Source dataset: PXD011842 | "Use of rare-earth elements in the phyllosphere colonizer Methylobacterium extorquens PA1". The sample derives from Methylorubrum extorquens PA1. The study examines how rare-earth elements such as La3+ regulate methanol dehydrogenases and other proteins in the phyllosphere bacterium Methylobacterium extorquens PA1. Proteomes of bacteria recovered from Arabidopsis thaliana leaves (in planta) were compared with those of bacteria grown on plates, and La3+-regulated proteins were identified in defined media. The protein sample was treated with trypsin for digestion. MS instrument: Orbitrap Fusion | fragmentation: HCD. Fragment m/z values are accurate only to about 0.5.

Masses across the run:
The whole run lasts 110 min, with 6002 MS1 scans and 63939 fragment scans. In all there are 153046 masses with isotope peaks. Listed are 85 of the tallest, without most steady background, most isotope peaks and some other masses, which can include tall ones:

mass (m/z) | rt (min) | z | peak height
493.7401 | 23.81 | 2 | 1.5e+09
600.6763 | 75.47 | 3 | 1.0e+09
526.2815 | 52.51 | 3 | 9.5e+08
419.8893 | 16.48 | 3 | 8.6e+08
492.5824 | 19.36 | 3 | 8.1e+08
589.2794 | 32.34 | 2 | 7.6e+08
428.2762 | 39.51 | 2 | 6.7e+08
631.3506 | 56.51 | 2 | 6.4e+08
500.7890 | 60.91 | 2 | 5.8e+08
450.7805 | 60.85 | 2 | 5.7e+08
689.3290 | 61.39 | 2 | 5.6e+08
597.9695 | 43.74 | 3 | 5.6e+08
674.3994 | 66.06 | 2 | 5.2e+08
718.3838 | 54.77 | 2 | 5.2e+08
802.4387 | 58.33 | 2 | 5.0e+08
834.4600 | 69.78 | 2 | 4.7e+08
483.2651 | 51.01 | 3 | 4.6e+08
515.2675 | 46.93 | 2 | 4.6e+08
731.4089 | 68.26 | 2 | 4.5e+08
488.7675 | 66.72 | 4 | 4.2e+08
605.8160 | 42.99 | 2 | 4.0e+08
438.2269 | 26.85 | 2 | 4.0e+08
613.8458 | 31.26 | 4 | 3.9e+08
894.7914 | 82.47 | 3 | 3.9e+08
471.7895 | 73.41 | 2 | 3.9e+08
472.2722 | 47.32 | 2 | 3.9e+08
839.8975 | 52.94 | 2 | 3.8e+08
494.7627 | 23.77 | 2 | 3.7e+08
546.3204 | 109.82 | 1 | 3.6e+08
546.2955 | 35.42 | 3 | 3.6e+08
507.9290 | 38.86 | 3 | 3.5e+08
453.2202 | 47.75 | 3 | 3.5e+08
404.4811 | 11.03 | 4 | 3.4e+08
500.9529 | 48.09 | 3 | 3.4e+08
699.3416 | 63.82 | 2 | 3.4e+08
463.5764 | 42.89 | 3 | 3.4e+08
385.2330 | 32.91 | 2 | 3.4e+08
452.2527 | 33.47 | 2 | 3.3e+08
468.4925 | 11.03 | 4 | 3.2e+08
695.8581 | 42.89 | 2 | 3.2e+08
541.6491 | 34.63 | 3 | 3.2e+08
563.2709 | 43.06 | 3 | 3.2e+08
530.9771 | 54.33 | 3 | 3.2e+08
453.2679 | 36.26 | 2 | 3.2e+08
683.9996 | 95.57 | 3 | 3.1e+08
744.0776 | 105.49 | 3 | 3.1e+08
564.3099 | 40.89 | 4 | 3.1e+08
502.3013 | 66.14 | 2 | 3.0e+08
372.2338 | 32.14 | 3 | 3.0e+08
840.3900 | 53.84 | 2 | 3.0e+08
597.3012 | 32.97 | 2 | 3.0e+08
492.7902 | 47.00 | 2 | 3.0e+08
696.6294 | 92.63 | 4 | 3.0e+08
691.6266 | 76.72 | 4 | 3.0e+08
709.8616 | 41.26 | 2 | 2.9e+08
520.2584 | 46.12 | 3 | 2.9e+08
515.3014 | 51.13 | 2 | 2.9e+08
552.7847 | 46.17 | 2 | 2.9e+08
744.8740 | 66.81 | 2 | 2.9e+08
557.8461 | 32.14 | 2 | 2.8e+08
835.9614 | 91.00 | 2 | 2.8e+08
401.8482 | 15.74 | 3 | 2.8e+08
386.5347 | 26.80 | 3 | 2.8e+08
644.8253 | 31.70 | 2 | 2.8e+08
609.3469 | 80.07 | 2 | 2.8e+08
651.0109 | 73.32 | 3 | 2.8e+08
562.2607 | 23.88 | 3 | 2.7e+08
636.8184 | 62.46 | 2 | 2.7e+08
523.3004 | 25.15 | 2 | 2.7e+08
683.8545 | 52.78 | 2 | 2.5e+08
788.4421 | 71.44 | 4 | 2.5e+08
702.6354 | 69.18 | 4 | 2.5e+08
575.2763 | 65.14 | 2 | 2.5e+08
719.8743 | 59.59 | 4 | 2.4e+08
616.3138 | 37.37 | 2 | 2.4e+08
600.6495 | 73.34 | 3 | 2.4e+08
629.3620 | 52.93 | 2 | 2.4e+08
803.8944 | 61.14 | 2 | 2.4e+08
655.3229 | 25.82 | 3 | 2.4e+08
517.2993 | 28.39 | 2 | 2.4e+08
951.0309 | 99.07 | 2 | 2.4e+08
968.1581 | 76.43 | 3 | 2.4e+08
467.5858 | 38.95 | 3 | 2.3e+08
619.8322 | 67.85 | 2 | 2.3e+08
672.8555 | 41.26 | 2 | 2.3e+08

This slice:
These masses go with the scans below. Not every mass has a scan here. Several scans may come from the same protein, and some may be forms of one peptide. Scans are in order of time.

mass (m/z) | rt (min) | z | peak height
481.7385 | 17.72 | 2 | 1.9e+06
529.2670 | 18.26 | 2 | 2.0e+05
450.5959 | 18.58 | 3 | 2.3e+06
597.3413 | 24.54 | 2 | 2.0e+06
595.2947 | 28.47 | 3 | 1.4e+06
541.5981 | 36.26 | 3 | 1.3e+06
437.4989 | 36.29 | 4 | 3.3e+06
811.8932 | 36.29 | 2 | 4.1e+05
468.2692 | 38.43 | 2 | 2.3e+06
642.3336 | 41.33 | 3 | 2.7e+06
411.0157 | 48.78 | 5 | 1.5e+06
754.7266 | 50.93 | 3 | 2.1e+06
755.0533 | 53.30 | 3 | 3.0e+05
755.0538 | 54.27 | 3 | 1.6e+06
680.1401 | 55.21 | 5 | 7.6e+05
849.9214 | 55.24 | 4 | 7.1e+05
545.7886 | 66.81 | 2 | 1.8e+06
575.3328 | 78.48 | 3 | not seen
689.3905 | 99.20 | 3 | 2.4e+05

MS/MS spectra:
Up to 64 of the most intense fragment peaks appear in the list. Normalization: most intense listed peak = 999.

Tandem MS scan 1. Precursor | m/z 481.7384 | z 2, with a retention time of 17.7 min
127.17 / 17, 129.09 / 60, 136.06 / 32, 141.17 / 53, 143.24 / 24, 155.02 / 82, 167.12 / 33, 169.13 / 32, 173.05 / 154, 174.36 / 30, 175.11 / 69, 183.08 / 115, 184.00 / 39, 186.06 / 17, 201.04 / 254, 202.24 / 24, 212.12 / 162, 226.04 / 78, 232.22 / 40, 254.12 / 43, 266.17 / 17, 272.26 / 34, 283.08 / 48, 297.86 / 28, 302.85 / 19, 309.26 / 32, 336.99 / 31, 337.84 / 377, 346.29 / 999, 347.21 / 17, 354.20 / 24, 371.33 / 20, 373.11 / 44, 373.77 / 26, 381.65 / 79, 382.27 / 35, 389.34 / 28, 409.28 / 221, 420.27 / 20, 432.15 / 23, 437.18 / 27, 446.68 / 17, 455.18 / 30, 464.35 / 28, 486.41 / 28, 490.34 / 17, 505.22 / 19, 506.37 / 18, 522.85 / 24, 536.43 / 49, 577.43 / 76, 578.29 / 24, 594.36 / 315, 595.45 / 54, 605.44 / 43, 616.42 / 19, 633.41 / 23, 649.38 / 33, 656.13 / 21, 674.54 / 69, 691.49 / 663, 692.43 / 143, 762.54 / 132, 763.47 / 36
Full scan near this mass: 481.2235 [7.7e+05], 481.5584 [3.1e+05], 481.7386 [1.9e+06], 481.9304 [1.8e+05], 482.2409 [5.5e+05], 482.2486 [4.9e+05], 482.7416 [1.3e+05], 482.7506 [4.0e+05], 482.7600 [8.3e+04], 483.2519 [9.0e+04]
Proposed peptide: EAAPNAAYR
Estimated probability: 99%
Other possibilities: none
Source protein: DUF1775 domain-containing protein (KEC54_08050, A0AAX3WMQ2, Methylorubrum extorquens)
Fragment assignments: [(136.06, "immonium Y"), (173.05, "a2"), (175.11, "y1"), (183.08, "b2-H2O"), (201.04, "b2"), (254.12, "b3-H2O"), (272.26, "b3"), (346.29, "y6(2+)"), (409.28, "y3"), (536.43, "b6-H2O"), (594.36, "y5"), (595.45, "y5 M+1"), (691.49, "y6"), (692.43, "y6 M+1"), (762.54, "y7"), (763.47, "y7 M+1")]

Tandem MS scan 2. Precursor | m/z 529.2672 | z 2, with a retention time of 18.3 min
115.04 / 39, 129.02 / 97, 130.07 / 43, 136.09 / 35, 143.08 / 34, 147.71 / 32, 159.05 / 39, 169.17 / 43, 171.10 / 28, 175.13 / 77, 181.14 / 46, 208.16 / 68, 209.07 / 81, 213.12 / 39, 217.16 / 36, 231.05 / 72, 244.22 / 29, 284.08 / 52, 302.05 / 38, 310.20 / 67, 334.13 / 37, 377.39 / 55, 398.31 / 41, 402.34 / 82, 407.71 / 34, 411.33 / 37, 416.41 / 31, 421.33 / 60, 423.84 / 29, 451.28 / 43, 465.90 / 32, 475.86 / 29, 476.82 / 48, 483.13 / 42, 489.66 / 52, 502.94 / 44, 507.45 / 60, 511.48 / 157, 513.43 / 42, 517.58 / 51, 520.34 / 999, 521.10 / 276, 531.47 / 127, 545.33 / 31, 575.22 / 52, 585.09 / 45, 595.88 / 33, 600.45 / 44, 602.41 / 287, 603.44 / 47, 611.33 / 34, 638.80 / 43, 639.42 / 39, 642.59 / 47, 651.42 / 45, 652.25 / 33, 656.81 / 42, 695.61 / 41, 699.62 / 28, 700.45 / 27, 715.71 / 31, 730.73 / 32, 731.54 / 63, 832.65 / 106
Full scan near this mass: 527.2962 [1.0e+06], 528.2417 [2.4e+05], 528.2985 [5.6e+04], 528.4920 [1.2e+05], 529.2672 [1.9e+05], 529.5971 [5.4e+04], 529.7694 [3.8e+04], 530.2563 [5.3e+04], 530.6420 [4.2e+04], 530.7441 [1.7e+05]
Proposed peptide: QPTEAENIR
Estimated probability: 85%
Other possibilities: none
Source protein: SDR family oxidoreductase (KEC54_22295, A0AAX3WGC9, Methylorubrum extorquens)
Fragment assignments: [(175.13, "y1"), (208.16, "b2-H2O"), (209.07, "b2-NH3"), (310.20, "b3-NH3"), (402.34, "y3"), (513.43, "y4-H2O"), (520.34, "prec-H2O(2+)"), (531.47, "y4"), (602.41, "y5"), (603.44, "y5 M+1"), (639.42, "b6-NH3"), (731.54, "y6"), (832.65, "y7")]

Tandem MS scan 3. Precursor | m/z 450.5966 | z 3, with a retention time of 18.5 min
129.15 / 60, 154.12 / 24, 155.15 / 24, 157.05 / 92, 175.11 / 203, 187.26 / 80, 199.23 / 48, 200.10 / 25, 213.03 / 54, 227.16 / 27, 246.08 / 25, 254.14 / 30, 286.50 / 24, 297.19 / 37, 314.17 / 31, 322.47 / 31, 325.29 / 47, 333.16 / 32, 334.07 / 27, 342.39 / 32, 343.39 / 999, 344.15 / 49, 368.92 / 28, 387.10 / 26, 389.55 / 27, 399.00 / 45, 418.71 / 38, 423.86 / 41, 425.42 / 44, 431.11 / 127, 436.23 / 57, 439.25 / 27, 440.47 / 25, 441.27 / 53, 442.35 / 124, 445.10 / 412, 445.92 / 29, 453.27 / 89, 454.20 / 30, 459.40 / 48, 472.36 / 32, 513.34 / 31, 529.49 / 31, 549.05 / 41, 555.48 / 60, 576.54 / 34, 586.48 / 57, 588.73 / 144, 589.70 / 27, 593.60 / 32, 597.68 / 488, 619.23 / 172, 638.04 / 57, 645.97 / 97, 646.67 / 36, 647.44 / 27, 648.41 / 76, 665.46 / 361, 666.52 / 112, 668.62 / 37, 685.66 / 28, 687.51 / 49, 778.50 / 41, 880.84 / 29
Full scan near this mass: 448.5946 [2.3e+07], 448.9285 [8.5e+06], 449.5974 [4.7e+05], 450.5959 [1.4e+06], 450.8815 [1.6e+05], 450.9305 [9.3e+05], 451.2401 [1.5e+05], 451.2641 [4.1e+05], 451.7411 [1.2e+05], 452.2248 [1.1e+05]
Proposed peptide: RPAQPDLIQRR
Estimated probability: 99%
Other possibilities: none
Source protein: LysR family transcriptional regulator (BK022_18770, A0A1S1NXM7, Methylorubrum extorquens)
Fragment assignments: [(129.15, "a1"), (157.05, "y1-H2O"), (175.11, "y1"), (254.14, "b2"), (297.19, "a3"), (325.29, "b3"), (343.39, "y5(2+)"), (442.35, "y3-NH3"), (453.27, "b4"), (454.20, "b4 M+1"), (459.40, "y3"), (513.34, "y8(2+)"), (588.73, "b10(2+) or y10-H2O(2+)"), (597.68, "y10(2+)"), (665.46, "b6"), (666.52, "b6 M+1"), (778.50, "b7")]

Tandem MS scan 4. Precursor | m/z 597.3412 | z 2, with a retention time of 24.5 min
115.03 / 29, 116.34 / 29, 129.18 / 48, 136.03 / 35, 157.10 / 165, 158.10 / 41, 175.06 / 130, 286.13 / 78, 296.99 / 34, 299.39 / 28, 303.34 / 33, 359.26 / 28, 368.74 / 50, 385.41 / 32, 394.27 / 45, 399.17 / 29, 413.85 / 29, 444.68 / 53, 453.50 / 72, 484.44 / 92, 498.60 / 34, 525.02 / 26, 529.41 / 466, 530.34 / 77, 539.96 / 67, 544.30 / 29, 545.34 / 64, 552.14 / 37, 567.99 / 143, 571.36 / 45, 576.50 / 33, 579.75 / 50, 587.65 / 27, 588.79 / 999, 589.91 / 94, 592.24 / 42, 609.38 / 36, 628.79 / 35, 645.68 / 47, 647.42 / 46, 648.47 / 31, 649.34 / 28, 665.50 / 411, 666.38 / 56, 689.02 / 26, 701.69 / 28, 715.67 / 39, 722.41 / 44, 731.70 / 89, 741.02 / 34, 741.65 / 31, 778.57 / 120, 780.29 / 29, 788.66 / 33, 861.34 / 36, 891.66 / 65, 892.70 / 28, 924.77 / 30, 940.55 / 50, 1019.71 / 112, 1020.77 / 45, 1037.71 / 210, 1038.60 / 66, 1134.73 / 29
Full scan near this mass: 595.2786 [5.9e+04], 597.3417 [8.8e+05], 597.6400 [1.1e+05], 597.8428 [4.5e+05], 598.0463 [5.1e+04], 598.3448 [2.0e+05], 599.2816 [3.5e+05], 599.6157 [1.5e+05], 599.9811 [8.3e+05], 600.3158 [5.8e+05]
Against scan 3, this peptide measures about 156.10 Da lighter. Recurring here: that scan's b4, b6, b7 and y1. Moved by the same mass: scan 3's y3 to 303.34 (y2 here).
Proposed peptide: RPAQPDLIQR
Estimated probability: 99%
Other possibilities: none
Source protein: LysR family transcriptional regulator (BK022_18770, A0A1S1NXM7, Methylorubrum extorquens)
Fragment assignments: [(129.18, "a1"), (157.10, "y1-H2O"), (175.06, "y1"), (303.34, "y2"), (453.50, "b4"), (529.41, "y4"), (530.34, "y4 M+1"), (588.79, "prec-H2O(2+)"), (647.42, "b6-H2O"), (665.50, "b6"), (666.38, "b6 M+1"), (741.65, "y6"), (778.57, "b7"), (891.66, "b8"), (892.70, "b8 M+1"), (1019.71, "b9"), (1037.71, "y9"), (1038.60, "y9 M+1")]

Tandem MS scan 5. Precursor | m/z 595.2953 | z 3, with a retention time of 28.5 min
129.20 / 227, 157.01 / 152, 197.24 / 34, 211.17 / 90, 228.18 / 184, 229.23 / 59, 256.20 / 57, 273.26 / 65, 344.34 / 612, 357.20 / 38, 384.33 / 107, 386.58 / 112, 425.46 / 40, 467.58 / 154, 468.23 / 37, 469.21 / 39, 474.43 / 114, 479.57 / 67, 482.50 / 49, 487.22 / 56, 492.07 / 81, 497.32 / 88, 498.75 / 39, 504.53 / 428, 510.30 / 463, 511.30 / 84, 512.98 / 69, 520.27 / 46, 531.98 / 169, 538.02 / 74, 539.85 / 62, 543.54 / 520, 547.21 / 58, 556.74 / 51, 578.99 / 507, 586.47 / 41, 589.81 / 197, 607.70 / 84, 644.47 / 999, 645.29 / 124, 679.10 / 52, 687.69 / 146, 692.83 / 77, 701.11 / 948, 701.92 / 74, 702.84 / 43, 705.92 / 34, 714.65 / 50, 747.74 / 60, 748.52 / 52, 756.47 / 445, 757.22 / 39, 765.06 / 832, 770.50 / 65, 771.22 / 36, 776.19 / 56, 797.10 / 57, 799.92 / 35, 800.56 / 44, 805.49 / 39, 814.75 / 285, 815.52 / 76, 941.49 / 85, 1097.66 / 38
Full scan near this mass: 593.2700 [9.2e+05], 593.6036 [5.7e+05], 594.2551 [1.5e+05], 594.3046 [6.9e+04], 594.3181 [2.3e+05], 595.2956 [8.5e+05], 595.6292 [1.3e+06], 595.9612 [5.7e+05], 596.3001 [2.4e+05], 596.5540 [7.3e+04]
Proposed peptide: GVVQIMHGC(+57.02)DGRPTTR
Estimated probability: 99%
Other possibilities: none
Source protein: DUF1775 domain-containing protein (KEC54_08050, A0AAX3WMQ2, Methylorubrum extorquens)
Fragment assignments: [(129.20, "a2"), (157.01, "b2"), (228.18, "a3"), (256.20, "b3"), (344.34, "y6(2+)"), (384.33, "b4"), (386.58, "y10(3+)"), (467.58, "y12(3+)"), (474.43, "y4"), (492.07, "b9(2+)"), (497.32, "b5"), (510.30, "y9(2+)"), (543.54, "y14(3+)"), (578.99, "y10(2+)"), (644.47, "y11(2+)"), (687.69, "y6"), (701.11, "y12(2+)"), (765.06, "y13(2+)"), (814.75, "y14(2+)"), (1097.66, "b10")]

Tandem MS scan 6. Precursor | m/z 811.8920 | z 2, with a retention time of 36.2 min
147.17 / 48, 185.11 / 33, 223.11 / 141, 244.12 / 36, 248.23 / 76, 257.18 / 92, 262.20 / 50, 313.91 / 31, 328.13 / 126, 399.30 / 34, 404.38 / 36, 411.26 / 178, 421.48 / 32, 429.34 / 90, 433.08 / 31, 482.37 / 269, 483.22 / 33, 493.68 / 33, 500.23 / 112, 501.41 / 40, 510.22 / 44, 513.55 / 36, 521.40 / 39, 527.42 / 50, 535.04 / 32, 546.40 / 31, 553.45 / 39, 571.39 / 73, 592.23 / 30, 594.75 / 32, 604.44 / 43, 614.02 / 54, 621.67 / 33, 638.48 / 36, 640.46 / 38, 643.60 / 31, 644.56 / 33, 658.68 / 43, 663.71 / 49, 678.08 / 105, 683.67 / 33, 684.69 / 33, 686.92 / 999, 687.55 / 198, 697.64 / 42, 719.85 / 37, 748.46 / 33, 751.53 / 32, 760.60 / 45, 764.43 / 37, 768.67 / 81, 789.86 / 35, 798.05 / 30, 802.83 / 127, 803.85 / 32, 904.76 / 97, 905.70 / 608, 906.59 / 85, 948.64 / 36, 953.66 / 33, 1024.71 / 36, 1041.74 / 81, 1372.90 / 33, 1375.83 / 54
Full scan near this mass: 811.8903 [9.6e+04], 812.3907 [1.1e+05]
Proposed peptide: SYPSFHGQVSEGVTK
Estimated probability: 99%
Other possibilities: none
Source protein: DUF1775 domain-containing protein (KEC54_08050, A0AAX3WMQ2, Methylorubrum extorquens)
Fragment assignments: [(147.17, "y1"), (223.11, "a2"), (248.23, "y2"), (404.38, "y4"), (521.40, "y10(2+)"), (638.48, "y12(2+)"), (678.08, "y13-H2O(2+)"), (686.92, "y13(2+)"), (768.67, "y14(2+)"), (802.83, "prec-H2O(2+)"), (904.76, "y9 or b8"), (1024.71, "y10-NH3"), (1041.74, "y10"), (1372.90, "y13"), (1375.83, "b13")]

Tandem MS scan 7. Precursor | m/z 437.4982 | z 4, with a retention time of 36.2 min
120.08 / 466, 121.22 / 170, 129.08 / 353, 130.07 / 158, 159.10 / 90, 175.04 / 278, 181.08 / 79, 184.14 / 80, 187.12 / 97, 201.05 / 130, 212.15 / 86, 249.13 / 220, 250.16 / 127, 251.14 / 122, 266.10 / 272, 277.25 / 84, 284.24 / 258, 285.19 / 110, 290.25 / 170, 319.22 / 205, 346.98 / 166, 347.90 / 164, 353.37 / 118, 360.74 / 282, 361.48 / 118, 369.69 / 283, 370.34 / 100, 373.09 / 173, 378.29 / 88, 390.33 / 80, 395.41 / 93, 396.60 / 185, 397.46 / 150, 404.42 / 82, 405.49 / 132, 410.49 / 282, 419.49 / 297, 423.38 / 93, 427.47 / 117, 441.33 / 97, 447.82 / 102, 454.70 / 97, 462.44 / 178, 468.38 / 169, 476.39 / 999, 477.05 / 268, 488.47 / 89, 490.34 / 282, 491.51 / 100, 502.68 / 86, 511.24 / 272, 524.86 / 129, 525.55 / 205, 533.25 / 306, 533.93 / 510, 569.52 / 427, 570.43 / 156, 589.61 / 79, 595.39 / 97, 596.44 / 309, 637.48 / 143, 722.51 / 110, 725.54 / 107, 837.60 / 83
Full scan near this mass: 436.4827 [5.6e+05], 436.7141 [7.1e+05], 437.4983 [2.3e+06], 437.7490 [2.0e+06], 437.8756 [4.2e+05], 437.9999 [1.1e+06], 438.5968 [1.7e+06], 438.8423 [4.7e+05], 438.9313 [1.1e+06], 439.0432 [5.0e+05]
Proposed peptide: RPVHFTVNNITALHK
Estimated probability: 99%
Other possibilities: none
Source protein: LysR family transcriptional regulator (BK022_18770, A0A1S1NXM7, Methylorubrum extorquens)
Fragment assignments: [(120.08, "immonium F"), (129.08, "a1 or y1-H2O"), (284.24, "y2"), (319.22, "b5(2+)"), (353.37, "b3"), (419.49, "b7(2+)"), (468.38, "y4"), (476.39, "b8(2+)"), (490.34, "b4"), (491.51, "b4 M+1"), (533.25, "b9(2+)"), (569.52, "y5"), (570.43, "y5 M+1"), (589.61, "b10(2+)"), (637.48, "b5"), (837.60, "b7")]

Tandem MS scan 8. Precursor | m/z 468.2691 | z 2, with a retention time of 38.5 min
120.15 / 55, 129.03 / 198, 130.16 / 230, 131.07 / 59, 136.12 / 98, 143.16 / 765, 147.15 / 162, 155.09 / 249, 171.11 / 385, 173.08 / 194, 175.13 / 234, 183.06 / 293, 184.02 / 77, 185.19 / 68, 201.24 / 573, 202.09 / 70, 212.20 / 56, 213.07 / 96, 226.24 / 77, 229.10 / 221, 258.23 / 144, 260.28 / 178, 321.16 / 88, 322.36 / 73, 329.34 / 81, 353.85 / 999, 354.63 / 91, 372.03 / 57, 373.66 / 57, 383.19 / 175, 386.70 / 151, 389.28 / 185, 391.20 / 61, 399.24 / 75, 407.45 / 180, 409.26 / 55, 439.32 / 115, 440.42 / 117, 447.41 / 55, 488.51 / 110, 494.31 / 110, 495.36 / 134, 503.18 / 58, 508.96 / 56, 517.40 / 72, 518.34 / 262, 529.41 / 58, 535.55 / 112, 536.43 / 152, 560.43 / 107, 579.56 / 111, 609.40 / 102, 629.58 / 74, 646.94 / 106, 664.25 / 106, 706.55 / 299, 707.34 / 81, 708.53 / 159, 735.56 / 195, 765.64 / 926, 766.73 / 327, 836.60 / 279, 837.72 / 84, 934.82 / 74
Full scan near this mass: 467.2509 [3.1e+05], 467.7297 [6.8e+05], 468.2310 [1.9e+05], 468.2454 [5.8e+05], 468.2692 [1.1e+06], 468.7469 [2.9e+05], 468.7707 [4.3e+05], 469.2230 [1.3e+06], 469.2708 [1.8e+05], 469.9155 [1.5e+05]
Proposed peptide: VAGGYVTLR
Estimated probability: 99%
Other possibilities: none
Source protein: DUF1775 domain-containing protein (KEC54_08050, A0AAX3WMQ2, Methylorubrum extorquens)
Fragment assignments: [(136.12, "immonium Y"), (143.16, "a2"), (171.11, "b2"), (175.13, "y1"), (383.19, "y7(2+)"), (389.28, "y3"), (488.51, "y4"), (529.41, "b6-H2O"), (708.53, "y6"), (765.64, "y7"), (766.73, "y7 M+1"), (836.60, "y8"), (837.72, "y8 M+1")]

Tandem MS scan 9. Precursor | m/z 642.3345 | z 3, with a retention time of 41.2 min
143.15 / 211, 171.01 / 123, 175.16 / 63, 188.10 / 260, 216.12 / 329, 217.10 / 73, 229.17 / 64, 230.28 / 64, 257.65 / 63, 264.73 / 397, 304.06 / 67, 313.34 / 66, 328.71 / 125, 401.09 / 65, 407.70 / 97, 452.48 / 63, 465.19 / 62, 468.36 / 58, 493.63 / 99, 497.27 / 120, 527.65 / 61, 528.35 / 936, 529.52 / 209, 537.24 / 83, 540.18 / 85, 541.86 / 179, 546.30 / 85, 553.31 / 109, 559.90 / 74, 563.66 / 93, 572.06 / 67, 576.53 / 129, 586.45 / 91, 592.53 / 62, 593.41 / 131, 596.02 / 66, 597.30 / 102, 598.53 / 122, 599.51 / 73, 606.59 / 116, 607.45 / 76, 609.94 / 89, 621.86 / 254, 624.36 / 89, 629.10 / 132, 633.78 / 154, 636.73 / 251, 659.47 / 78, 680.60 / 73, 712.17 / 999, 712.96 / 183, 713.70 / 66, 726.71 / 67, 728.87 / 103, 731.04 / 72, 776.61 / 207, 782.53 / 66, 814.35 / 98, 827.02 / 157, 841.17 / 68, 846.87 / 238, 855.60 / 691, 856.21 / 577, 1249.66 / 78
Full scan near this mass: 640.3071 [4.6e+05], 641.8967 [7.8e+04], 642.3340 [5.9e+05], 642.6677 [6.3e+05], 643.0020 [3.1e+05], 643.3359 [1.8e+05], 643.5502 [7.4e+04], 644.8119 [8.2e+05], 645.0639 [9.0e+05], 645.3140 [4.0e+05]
Proposed peptide: NTGTEPDRLTGAAIPQAGR
Estimated probability: 90%
Other possibilities: none
Source protein: DUF1775 domain-containing protein (KEC54_08050, A0AAX3WMQ2, Methylorubrum extorquens)
Fragment assignments: [(175.16, "y1"), (188.10, "a2"), (216.12, "b2"), (264.73, "y5(2+)"), (528.35, "y5"), (529.52, "y5 M+1"), (572.06, "b11(2+)"), (598.53, "b12-H2O(2+) or y18-H2O(3+)"), (624.36, "y6-NH3"), (633.78, "b13-H2O(2+)"), (636.73, "prec-H2O(3+)"), (712.17, "y14(2+)"), (776.61, "y15(2+)"), (827.02, "y16(2+)"), (855.60, "y17(2+)")]

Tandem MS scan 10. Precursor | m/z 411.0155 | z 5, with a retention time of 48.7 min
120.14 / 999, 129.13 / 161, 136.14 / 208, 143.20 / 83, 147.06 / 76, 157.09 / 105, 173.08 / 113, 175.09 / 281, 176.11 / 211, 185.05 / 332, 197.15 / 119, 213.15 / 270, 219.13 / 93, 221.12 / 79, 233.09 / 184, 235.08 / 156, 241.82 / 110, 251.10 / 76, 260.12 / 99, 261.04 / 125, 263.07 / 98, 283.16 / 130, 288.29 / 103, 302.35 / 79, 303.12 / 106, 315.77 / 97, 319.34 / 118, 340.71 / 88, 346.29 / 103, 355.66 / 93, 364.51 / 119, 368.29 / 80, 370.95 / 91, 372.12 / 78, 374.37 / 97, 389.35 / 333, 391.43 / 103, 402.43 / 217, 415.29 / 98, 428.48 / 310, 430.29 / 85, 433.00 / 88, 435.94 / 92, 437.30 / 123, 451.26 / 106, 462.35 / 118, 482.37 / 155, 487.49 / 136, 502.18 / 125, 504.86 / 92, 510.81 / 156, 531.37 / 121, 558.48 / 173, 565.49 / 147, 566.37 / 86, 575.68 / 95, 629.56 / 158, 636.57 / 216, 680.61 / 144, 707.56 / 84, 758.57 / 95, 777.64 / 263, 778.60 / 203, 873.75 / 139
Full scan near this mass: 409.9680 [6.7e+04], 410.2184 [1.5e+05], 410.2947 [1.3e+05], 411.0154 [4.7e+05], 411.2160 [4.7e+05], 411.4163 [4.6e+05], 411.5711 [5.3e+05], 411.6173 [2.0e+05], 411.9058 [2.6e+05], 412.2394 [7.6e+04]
Proposed peptide: LFTVHYHAFASPDYVKR
Estimated probability: 99%
Other possibilities: none
Source protein: LysR family transcriptional regulator (BK022_18770, A0A1S1NXM7, Methylorubrum extorquens)
Fragment assignments: [(120.14, "immonium F"), (136.14, "immonium Y"), (175.09, "y1"), (389.35, "y6(2+)"), (402.43, "y3"), (565.49, "y4"), (680.61, "y5"), (777.64, "y6")]

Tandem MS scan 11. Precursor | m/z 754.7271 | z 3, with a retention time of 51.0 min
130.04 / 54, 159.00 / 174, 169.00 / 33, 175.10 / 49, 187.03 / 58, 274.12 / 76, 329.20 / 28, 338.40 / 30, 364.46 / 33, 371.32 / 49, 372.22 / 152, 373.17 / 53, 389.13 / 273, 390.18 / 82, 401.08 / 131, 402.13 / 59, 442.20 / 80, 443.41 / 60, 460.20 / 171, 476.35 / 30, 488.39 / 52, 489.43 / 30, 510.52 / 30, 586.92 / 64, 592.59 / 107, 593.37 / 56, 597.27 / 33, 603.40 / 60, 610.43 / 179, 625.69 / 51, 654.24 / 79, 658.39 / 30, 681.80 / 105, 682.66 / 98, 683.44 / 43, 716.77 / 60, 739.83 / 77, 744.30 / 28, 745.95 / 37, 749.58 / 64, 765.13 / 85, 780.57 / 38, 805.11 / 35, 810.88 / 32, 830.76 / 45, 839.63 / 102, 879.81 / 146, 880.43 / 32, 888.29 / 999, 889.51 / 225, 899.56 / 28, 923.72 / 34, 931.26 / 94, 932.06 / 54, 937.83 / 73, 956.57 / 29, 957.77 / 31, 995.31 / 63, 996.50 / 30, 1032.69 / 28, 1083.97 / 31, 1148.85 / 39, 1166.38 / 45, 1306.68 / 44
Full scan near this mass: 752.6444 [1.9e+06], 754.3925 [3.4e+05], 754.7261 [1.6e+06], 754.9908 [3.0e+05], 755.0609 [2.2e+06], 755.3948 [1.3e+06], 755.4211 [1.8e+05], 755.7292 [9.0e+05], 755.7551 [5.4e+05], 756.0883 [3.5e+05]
Proposed peptide: WSDVPAENGNAQALKAPAPAVR
Estimated probability: 99%
Other possibilities: none
Source protein: DUF1775 domain-containing protein (KEC54_08050, A0AAX3WMQ2, Methylorubrum extorquens)
Fragment assignments: [(159.00, "immonium W"), (175.10, "y1"), (389.13, "b3"), (390.18, "b3 M+1"), (442.20, "y4"), (460.20, "a4"), (592.59, "y18(3+)"), (610.43, "y6"), (839.63, "y17(2+)"), (888.29, "y18(2+)"), (899.56, "b8"), (956.57, "b9"), (1306.68, "y13")]

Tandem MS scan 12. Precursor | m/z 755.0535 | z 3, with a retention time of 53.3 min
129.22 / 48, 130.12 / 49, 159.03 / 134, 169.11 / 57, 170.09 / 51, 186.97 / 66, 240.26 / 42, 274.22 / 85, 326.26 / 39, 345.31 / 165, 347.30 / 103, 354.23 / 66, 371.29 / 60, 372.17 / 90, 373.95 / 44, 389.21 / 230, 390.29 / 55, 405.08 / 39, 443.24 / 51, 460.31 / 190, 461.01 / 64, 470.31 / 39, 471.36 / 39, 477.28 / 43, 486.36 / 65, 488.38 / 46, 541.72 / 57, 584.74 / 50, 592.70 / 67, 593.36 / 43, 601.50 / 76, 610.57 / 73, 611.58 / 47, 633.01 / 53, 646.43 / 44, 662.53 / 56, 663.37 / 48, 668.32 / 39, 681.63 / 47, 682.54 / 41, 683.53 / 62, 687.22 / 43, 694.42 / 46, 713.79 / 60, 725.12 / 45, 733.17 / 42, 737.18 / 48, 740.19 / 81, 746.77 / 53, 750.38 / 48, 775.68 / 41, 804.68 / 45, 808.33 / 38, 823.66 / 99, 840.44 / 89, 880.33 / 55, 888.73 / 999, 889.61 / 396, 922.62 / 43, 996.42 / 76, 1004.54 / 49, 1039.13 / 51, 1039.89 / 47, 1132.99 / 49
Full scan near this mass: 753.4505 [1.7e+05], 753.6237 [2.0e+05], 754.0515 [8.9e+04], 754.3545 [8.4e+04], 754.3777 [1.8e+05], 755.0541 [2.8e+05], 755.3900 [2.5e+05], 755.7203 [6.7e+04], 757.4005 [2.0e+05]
Against scan 11, the neutral mass is about 0.98 Da heavier. Shared peaks include scan 11's b3, y6 and y18(2+).
Proposed peptide: WSDVPAEN(+0.98)GNAQALKAPAPAVR
Estimated probability: 90%
Other possibilities: WSDVPAENGN(+0.98)AQALKAPAPAVR 5%
The peaks do not settle the modification site.
Source protein: DUF1775 domain-containing protein (KEC54_08050, A0AAX3WMQ2, Methylorubrum extorquens)
Fragment assignments for the leading candidate: [(159.03, "immonium W"), (274.22, "y2 or b2"), (345.31, "y3"), (371.29, "b3-H2O"), (372.17, "b3-NH3"), (389.21, "b3"), (390.29, "b3 M+1"), (460.31, "a4"), (470.31, "b4-H2O"), (593.36, "y6-NH3"), (610.57, "y6"), (740.19, "y15(2+)"), (804.68, "y16(2+)"), (840.44, "y17(2+)"), (888.73, "y18(2+)"), (922.62, "y9"), (1039.13, "y21(2+)")]

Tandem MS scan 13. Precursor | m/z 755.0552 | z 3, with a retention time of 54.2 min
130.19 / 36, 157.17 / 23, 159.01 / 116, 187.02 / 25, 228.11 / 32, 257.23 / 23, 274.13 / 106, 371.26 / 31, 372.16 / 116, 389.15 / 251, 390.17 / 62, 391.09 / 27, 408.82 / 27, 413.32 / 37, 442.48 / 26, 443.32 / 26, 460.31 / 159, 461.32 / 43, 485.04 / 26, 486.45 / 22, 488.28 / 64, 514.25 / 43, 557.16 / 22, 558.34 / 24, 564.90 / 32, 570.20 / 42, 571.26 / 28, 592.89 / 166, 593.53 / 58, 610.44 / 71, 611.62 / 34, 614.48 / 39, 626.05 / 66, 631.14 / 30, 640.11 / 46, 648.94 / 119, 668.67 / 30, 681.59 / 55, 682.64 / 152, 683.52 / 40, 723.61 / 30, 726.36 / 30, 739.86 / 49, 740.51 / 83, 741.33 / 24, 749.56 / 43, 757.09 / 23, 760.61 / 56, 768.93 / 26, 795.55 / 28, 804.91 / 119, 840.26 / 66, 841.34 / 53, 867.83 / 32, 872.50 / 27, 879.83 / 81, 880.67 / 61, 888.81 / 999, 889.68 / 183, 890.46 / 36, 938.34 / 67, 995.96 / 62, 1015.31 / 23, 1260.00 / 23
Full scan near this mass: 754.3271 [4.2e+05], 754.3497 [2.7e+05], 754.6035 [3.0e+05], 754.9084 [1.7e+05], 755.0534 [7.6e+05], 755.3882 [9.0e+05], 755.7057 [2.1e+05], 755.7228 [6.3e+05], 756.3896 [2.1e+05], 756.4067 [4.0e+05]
Same precursor as scan 12. The peaks in common include that scan's b3, y6, y15(2+), y16(2+) and y18(2+).
Proposed peptide: WSDVPAEN(+0.98)GNAQALKAPAPAVR
Estimated probability: 80%
Other possibilities: WSDVPAENGN(+0.98)AQALKAPAPAVR 10%; WSDVPAENGNAQ(+0.98)ALKAPAPAVR 5%
The peaks do not settle the modification site.
Source protein: DUF1775 domain-containing protein (KEC54_08050, A0AAX3WMQ2, Methylorubrum extorquens)
Fragment assignments for the leading candidate: [(157.17, "y1-H2O"), (159.01, "immonium W"), (274.13, "b2 or y2"), (371.26, "b3-H2O"), (372.16, "b3-NH3"), (389.15, "b3"), (390.17, "b3 M+1"), (460.31, "a4"), (488.28, "b4"), (592.89, "y18(3+)"), (610.44, "y6"), (611.62, "y6 M+1"), (682.64, "y14(2+)"), (739.86, "y15(2+)"), (804.91, "y16(2+)"), (879.83, "y18-H2O(2+) or y18-NH3(2+)"), (888.81, "y18(2+)")]

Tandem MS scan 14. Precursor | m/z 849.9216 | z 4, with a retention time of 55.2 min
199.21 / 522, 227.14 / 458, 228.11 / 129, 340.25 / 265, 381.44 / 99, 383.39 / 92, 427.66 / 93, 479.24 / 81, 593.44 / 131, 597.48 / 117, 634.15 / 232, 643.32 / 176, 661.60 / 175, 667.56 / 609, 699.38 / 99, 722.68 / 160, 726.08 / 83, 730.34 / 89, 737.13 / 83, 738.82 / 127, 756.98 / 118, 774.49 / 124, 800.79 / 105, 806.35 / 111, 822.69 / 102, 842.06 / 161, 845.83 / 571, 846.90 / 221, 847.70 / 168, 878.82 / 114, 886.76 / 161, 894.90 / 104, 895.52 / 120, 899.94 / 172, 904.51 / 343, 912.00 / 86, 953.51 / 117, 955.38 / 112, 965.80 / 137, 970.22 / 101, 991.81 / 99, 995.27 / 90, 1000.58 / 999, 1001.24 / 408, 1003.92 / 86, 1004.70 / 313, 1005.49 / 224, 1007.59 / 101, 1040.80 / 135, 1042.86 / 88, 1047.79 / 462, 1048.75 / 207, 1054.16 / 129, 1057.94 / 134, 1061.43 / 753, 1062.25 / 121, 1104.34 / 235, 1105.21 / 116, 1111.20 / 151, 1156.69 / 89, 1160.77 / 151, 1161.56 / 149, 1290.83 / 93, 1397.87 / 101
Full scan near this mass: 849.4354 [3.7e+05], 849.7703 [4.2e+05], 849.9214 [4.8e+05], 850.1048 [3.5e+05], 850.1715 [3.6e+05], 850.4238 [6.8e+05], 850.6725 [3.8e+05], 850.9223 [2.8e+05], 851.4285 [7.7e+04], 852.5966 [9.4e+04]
Proposed peptide: NTGTEPDRLTGAAIPQAGRAEIHSMTTEGGVMK
Estimated probability: 90%
Other possibilities: none
Source protein: DUF1775 domain-containing protein (KEC54_08050, A0AAX3WMQ2, Methylorubrum extorquens)
Fragment assignments: [(667.56, "y19(3+)"), (845.83, "prec-H2O(4+)"), (894.90, "y26(3+)"), (953.51, "y9"), (965.80, "y28(3+)"), (1000.58, "y19(2+)"), (1054.16, "b21(2+)"), (1061.43, "y31(3+)"), (1156.69, "y23(2+)"), (1290.83, "y12"), (1397.87, "b14")]

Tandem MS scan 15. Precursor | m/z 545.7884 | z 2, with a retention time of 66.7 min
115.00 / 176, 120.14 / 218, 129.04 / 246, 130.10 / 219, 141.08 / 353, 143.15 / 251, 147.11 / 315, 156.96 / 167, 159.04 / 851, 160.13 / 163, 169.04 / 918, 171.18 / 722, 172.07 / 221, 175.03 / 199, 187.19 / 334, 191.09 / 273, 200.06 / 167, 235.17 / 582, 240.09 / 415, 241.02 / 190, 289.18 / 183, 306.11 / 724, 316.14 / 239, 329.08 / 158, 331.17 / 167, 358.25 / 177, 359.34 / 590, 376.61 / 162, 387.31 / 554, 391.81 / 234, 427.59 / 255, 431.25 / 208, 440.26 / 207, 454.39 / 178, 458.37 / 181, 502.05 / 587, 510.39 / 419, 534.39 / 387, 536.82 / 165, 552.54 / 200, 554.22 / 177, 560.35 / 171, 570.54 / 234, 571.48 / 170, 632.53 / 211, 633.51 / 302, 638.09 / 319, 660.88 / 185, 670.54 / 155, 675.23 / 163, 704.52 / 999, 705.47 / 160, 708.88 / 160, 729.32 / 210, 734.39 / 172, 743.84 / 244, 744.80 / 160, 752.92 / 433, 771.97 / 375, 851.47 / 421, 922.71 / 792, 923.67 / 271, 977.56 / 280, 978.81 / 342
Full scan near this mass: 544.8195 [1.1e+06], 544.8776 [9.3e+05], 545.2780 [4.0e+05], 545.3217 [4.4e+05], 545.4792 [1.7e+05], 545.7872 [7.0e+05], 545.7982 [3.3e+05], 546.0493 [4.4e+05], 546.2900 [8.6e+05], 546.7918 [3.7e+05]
Proposed peptide: APAFAVIDMR
Estimated probability: 99%
Other possibilities: none
Source protein: Two-component system response regulator (regR, A0A1S1NXV5, Methylorubrum extorquens)
Fragment assignments: [(120.14, "immonium F"), (141.08, "a2"), (169.04, "b2"), (175.03, "y1"), (240.09, "b3"), (289.18, "y2-NH3"), (306.11, "y2"), (387.31, "b4"), (440.26, "b5-H2O"), (458.37, "b5"), (510.39, "y9(2+)"), (534.39, "y4"), (536.82, "prec-H2O(2+)"), (633.51, "y5"), (670.54, "b7"), (704.52, "y6"), (705.47, "y6 M+1"), (851.47, "y7"), (922.71, "y8"), (923.67, "y8 M+1")]

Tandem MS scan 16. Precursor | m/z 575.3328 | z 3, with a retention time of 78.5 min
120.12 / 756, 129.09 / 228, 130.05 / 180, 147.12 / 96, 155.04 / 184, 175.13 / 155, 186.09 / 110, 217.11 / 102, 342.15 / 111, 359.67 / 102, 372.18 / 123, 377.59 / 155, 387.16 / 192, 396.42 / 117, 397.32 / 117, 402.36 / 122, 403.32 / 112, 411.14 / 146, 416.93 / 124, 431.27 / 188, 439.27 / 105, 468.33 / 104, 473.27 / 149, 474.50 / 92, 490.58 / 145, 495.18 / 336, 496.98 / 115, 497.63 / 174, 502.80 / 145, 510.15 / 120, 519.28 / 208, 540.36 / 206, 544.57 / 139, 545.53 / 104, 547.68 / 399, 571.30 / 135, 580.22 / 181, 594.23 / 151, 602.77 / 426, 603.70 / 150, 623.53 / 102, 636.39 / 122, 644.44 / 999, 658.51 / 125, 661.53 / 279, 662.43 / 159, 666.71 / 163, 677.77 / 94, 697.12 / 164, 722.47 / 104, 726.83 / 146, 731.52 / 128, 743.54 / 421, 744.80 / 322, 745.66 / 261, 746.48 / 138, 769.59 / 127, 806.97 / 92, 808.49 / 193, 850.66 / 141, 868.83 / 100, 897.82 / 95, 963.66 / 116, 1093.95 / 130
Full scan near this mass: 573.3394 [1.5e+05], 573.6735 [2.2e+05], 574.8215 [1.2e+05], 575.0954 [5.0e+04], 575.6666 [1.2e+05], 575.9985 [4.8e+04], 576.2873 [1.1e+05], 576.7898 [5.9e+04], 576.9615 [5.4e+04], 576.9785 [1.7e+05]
Proposed peptide: AGTALIAGVGGIVGNNLAR
Estimated probability: 90%
Other possibilities: none
Source protein: SDR family oxidoreductase (KEC54_22295, A0AAX3WGC9, Methylorubrum extorquens)
Fragment assignments: [(129.09, "b2"), (175.13, "y1"), (473.27, "y4"), (644.44, "y6"), (743.54, "y7")]

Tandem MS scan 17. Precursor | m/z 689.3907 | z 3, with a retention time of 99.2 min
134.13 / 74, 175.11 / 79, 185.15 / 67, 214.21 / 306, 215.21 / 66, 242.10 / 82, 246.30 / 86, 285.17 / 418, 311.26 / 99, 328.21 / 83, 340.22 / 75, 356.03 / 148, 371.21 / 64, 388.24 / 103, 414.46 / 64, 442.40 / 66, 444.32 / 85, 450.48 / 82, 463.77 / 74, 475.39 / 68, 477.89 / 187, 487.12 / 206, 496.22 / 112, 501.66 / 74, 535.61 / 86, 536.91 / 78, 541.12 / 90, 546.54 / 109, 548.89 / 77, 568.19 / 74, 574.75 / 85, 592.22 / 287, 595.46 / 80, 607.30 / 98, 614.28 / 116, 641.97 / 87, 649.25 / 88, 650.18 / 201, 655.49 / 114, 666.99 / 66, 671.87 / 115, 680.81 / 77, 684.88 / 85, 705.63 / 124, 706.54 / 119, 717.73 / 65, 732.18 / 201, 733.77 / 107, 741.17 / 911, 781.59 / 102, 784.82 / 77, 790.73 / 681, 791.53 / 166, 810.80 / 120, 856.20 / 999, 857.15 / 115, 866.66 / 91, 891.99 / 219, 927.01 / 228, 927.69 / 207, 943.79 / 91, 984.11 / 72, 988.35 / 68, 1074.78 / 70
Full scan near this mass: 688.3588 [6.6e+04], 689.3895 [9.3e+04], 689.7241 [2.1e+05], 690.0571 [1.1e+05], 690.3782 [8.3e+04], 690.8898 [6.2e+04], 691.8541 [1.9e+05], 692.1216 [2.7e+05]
Proposed peptide: VNAAMVANLLDALRPAASLR
Estimated probability: 99%
Other possibilities: none
Source protein: SDR family oxidoreductase (KEC54_22295, A0AAX3WGC9, Methylorubrum extorquens)
Fragment assignments: [(175.11, "y1"), (214.21, "b2"), (285.17, "b3"), (356.03, "b4"), (442.40, "y8(2+)"), (477.89, "y9(2+)"), (487.12, "b5"), (535.61, "y10(2+)"), (568.19, "b6-H2O"), (592.22, "b12(2+) or y11(2+)"), (614.28, "y6"), (649.25, "b13(2+)"), (705.63, "y13(2+)"), (741.17, "y14(2+)"), (781.59, "y15-H2O(2+)"), (790.73, "y15(2+)"), (810.80, "b16(2+)"), (856.20, "y16(2+)"), (891.99, "y17(2+)"), (927.01, "y18(2+)"), (984.11, "y19(2+)")]

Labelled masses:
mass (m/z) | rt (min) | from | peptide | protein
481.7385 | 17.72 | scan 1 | EAAPNAAYR | DUF1775 domain-containing protein (A0AAX3WMQ2)
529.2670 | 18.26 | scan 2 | QPTEAENIR | SDR family oxidoreductase (A0AAX3WGC9)
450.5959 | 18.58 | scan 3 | RPAQPDLIQRR | LysR family transcriptional regulator (A0A1S1NXM7)
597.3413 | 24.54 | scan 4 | RPAQPDLIQR | LysR family transcriptional regulator (A0A1S1NXM7)
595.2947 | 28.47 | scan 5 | GVVQIMHGC(+57.02)DGRPTTR | DUF1775 domain-containing protein (A0AAX3WMQ2)
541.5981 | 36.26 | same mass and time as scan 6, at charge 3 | SYPSFHGQVSEGVTK | DUF1775 domain-containing protein (A0AAX3WMQ2)
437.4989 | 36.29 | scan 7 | RPVHFTVNNITALHK | LysR family transcriptional regulator (A0A1S1NXM7)
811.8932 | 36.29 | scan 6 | SYPSFHGQVSEGVTK | DUF1775 domain-containing protein (A0AAX3WMQ2)
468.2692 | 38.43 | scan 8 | VAGGYVTLR | DUF1775 domain-containing protein (A0AAX3WMQ2)
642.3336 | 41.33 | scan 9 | NTGTEPDRLTGAAIPQAGR | DUF1775 domain-containing protein (A0AAX3WMQ2)
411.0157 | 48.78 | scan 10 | LFTVHYHAFASPDYVKR | LysR family transcriptional regulator (A0A1S1NXM7)
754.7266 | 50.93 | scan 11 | WSDVPAENGNAQALKAPAPAVR | DUF1775 domain-containing protein (A0AAX3WMQ2)
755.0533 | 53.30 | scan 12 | WSDVPAEN(+0.98)GNAQALKAPAPAVR (site uncertain) | DUF1775 domain-containing protein (A0AAX3WMQ2)
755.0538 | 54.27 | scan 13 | WSDVPAEN(+0.98)GNAQALKAPAPAVR (site uncertain) | DUF1775 domain-containing protein (A0AAX3WMQ2)
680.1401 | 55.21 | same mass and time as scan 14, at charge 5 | NTGTEPDRLTGAAIPQAGRAEIHSMTTEGGVMK | DUF1775 domain-containing protein (A0AAX3WMQ2)
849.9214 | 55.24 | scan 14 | NTGTEPDRLTGAAIPQAGRAEIHSMTTEGGVMK | DUF1775 domain-containing protein (A0AAX3WMQ2)
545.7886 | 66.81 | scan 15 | APAFAVIDMR | regR
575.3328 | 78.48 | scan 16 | AGTALIAGVGGIVGNNLAR | SDR family oxidoreductase (A0AAX3WGC9)
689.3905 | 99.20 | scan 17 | VNAAMVANLLDALRPAASLR | SDR family oxidoreductase (A0AAX3WGC9)

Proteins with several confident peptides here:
- Scans 1, 5, 6, 8, 9, 11, 12, 13 and 14: 7 peptides of DUF1775 domain-containing protein (KEC54_08050, A0AAX3WMQ2, Methylorubrum extorquens). These scans cover residues 45-69, 101-115, 162-183 and 231-272 of its 362 residues.
- Scans 2, 16 and 17: 3 peptides of SDR family oxidoreductase (KEC54_22295, A0AAX3WGC9, Methylorubrum extorquens). These scans cover residues 2-20 and 75-103 of its 353 residues.
- Scans 3, 4, 7 and 10: 4 peptides of LysR family transcriptional regulator (BK022_18770, A0A1S1NXM7, Methylorubrum extorquens). These scans cover residues 146-173 and 216-230 of its 296 residues.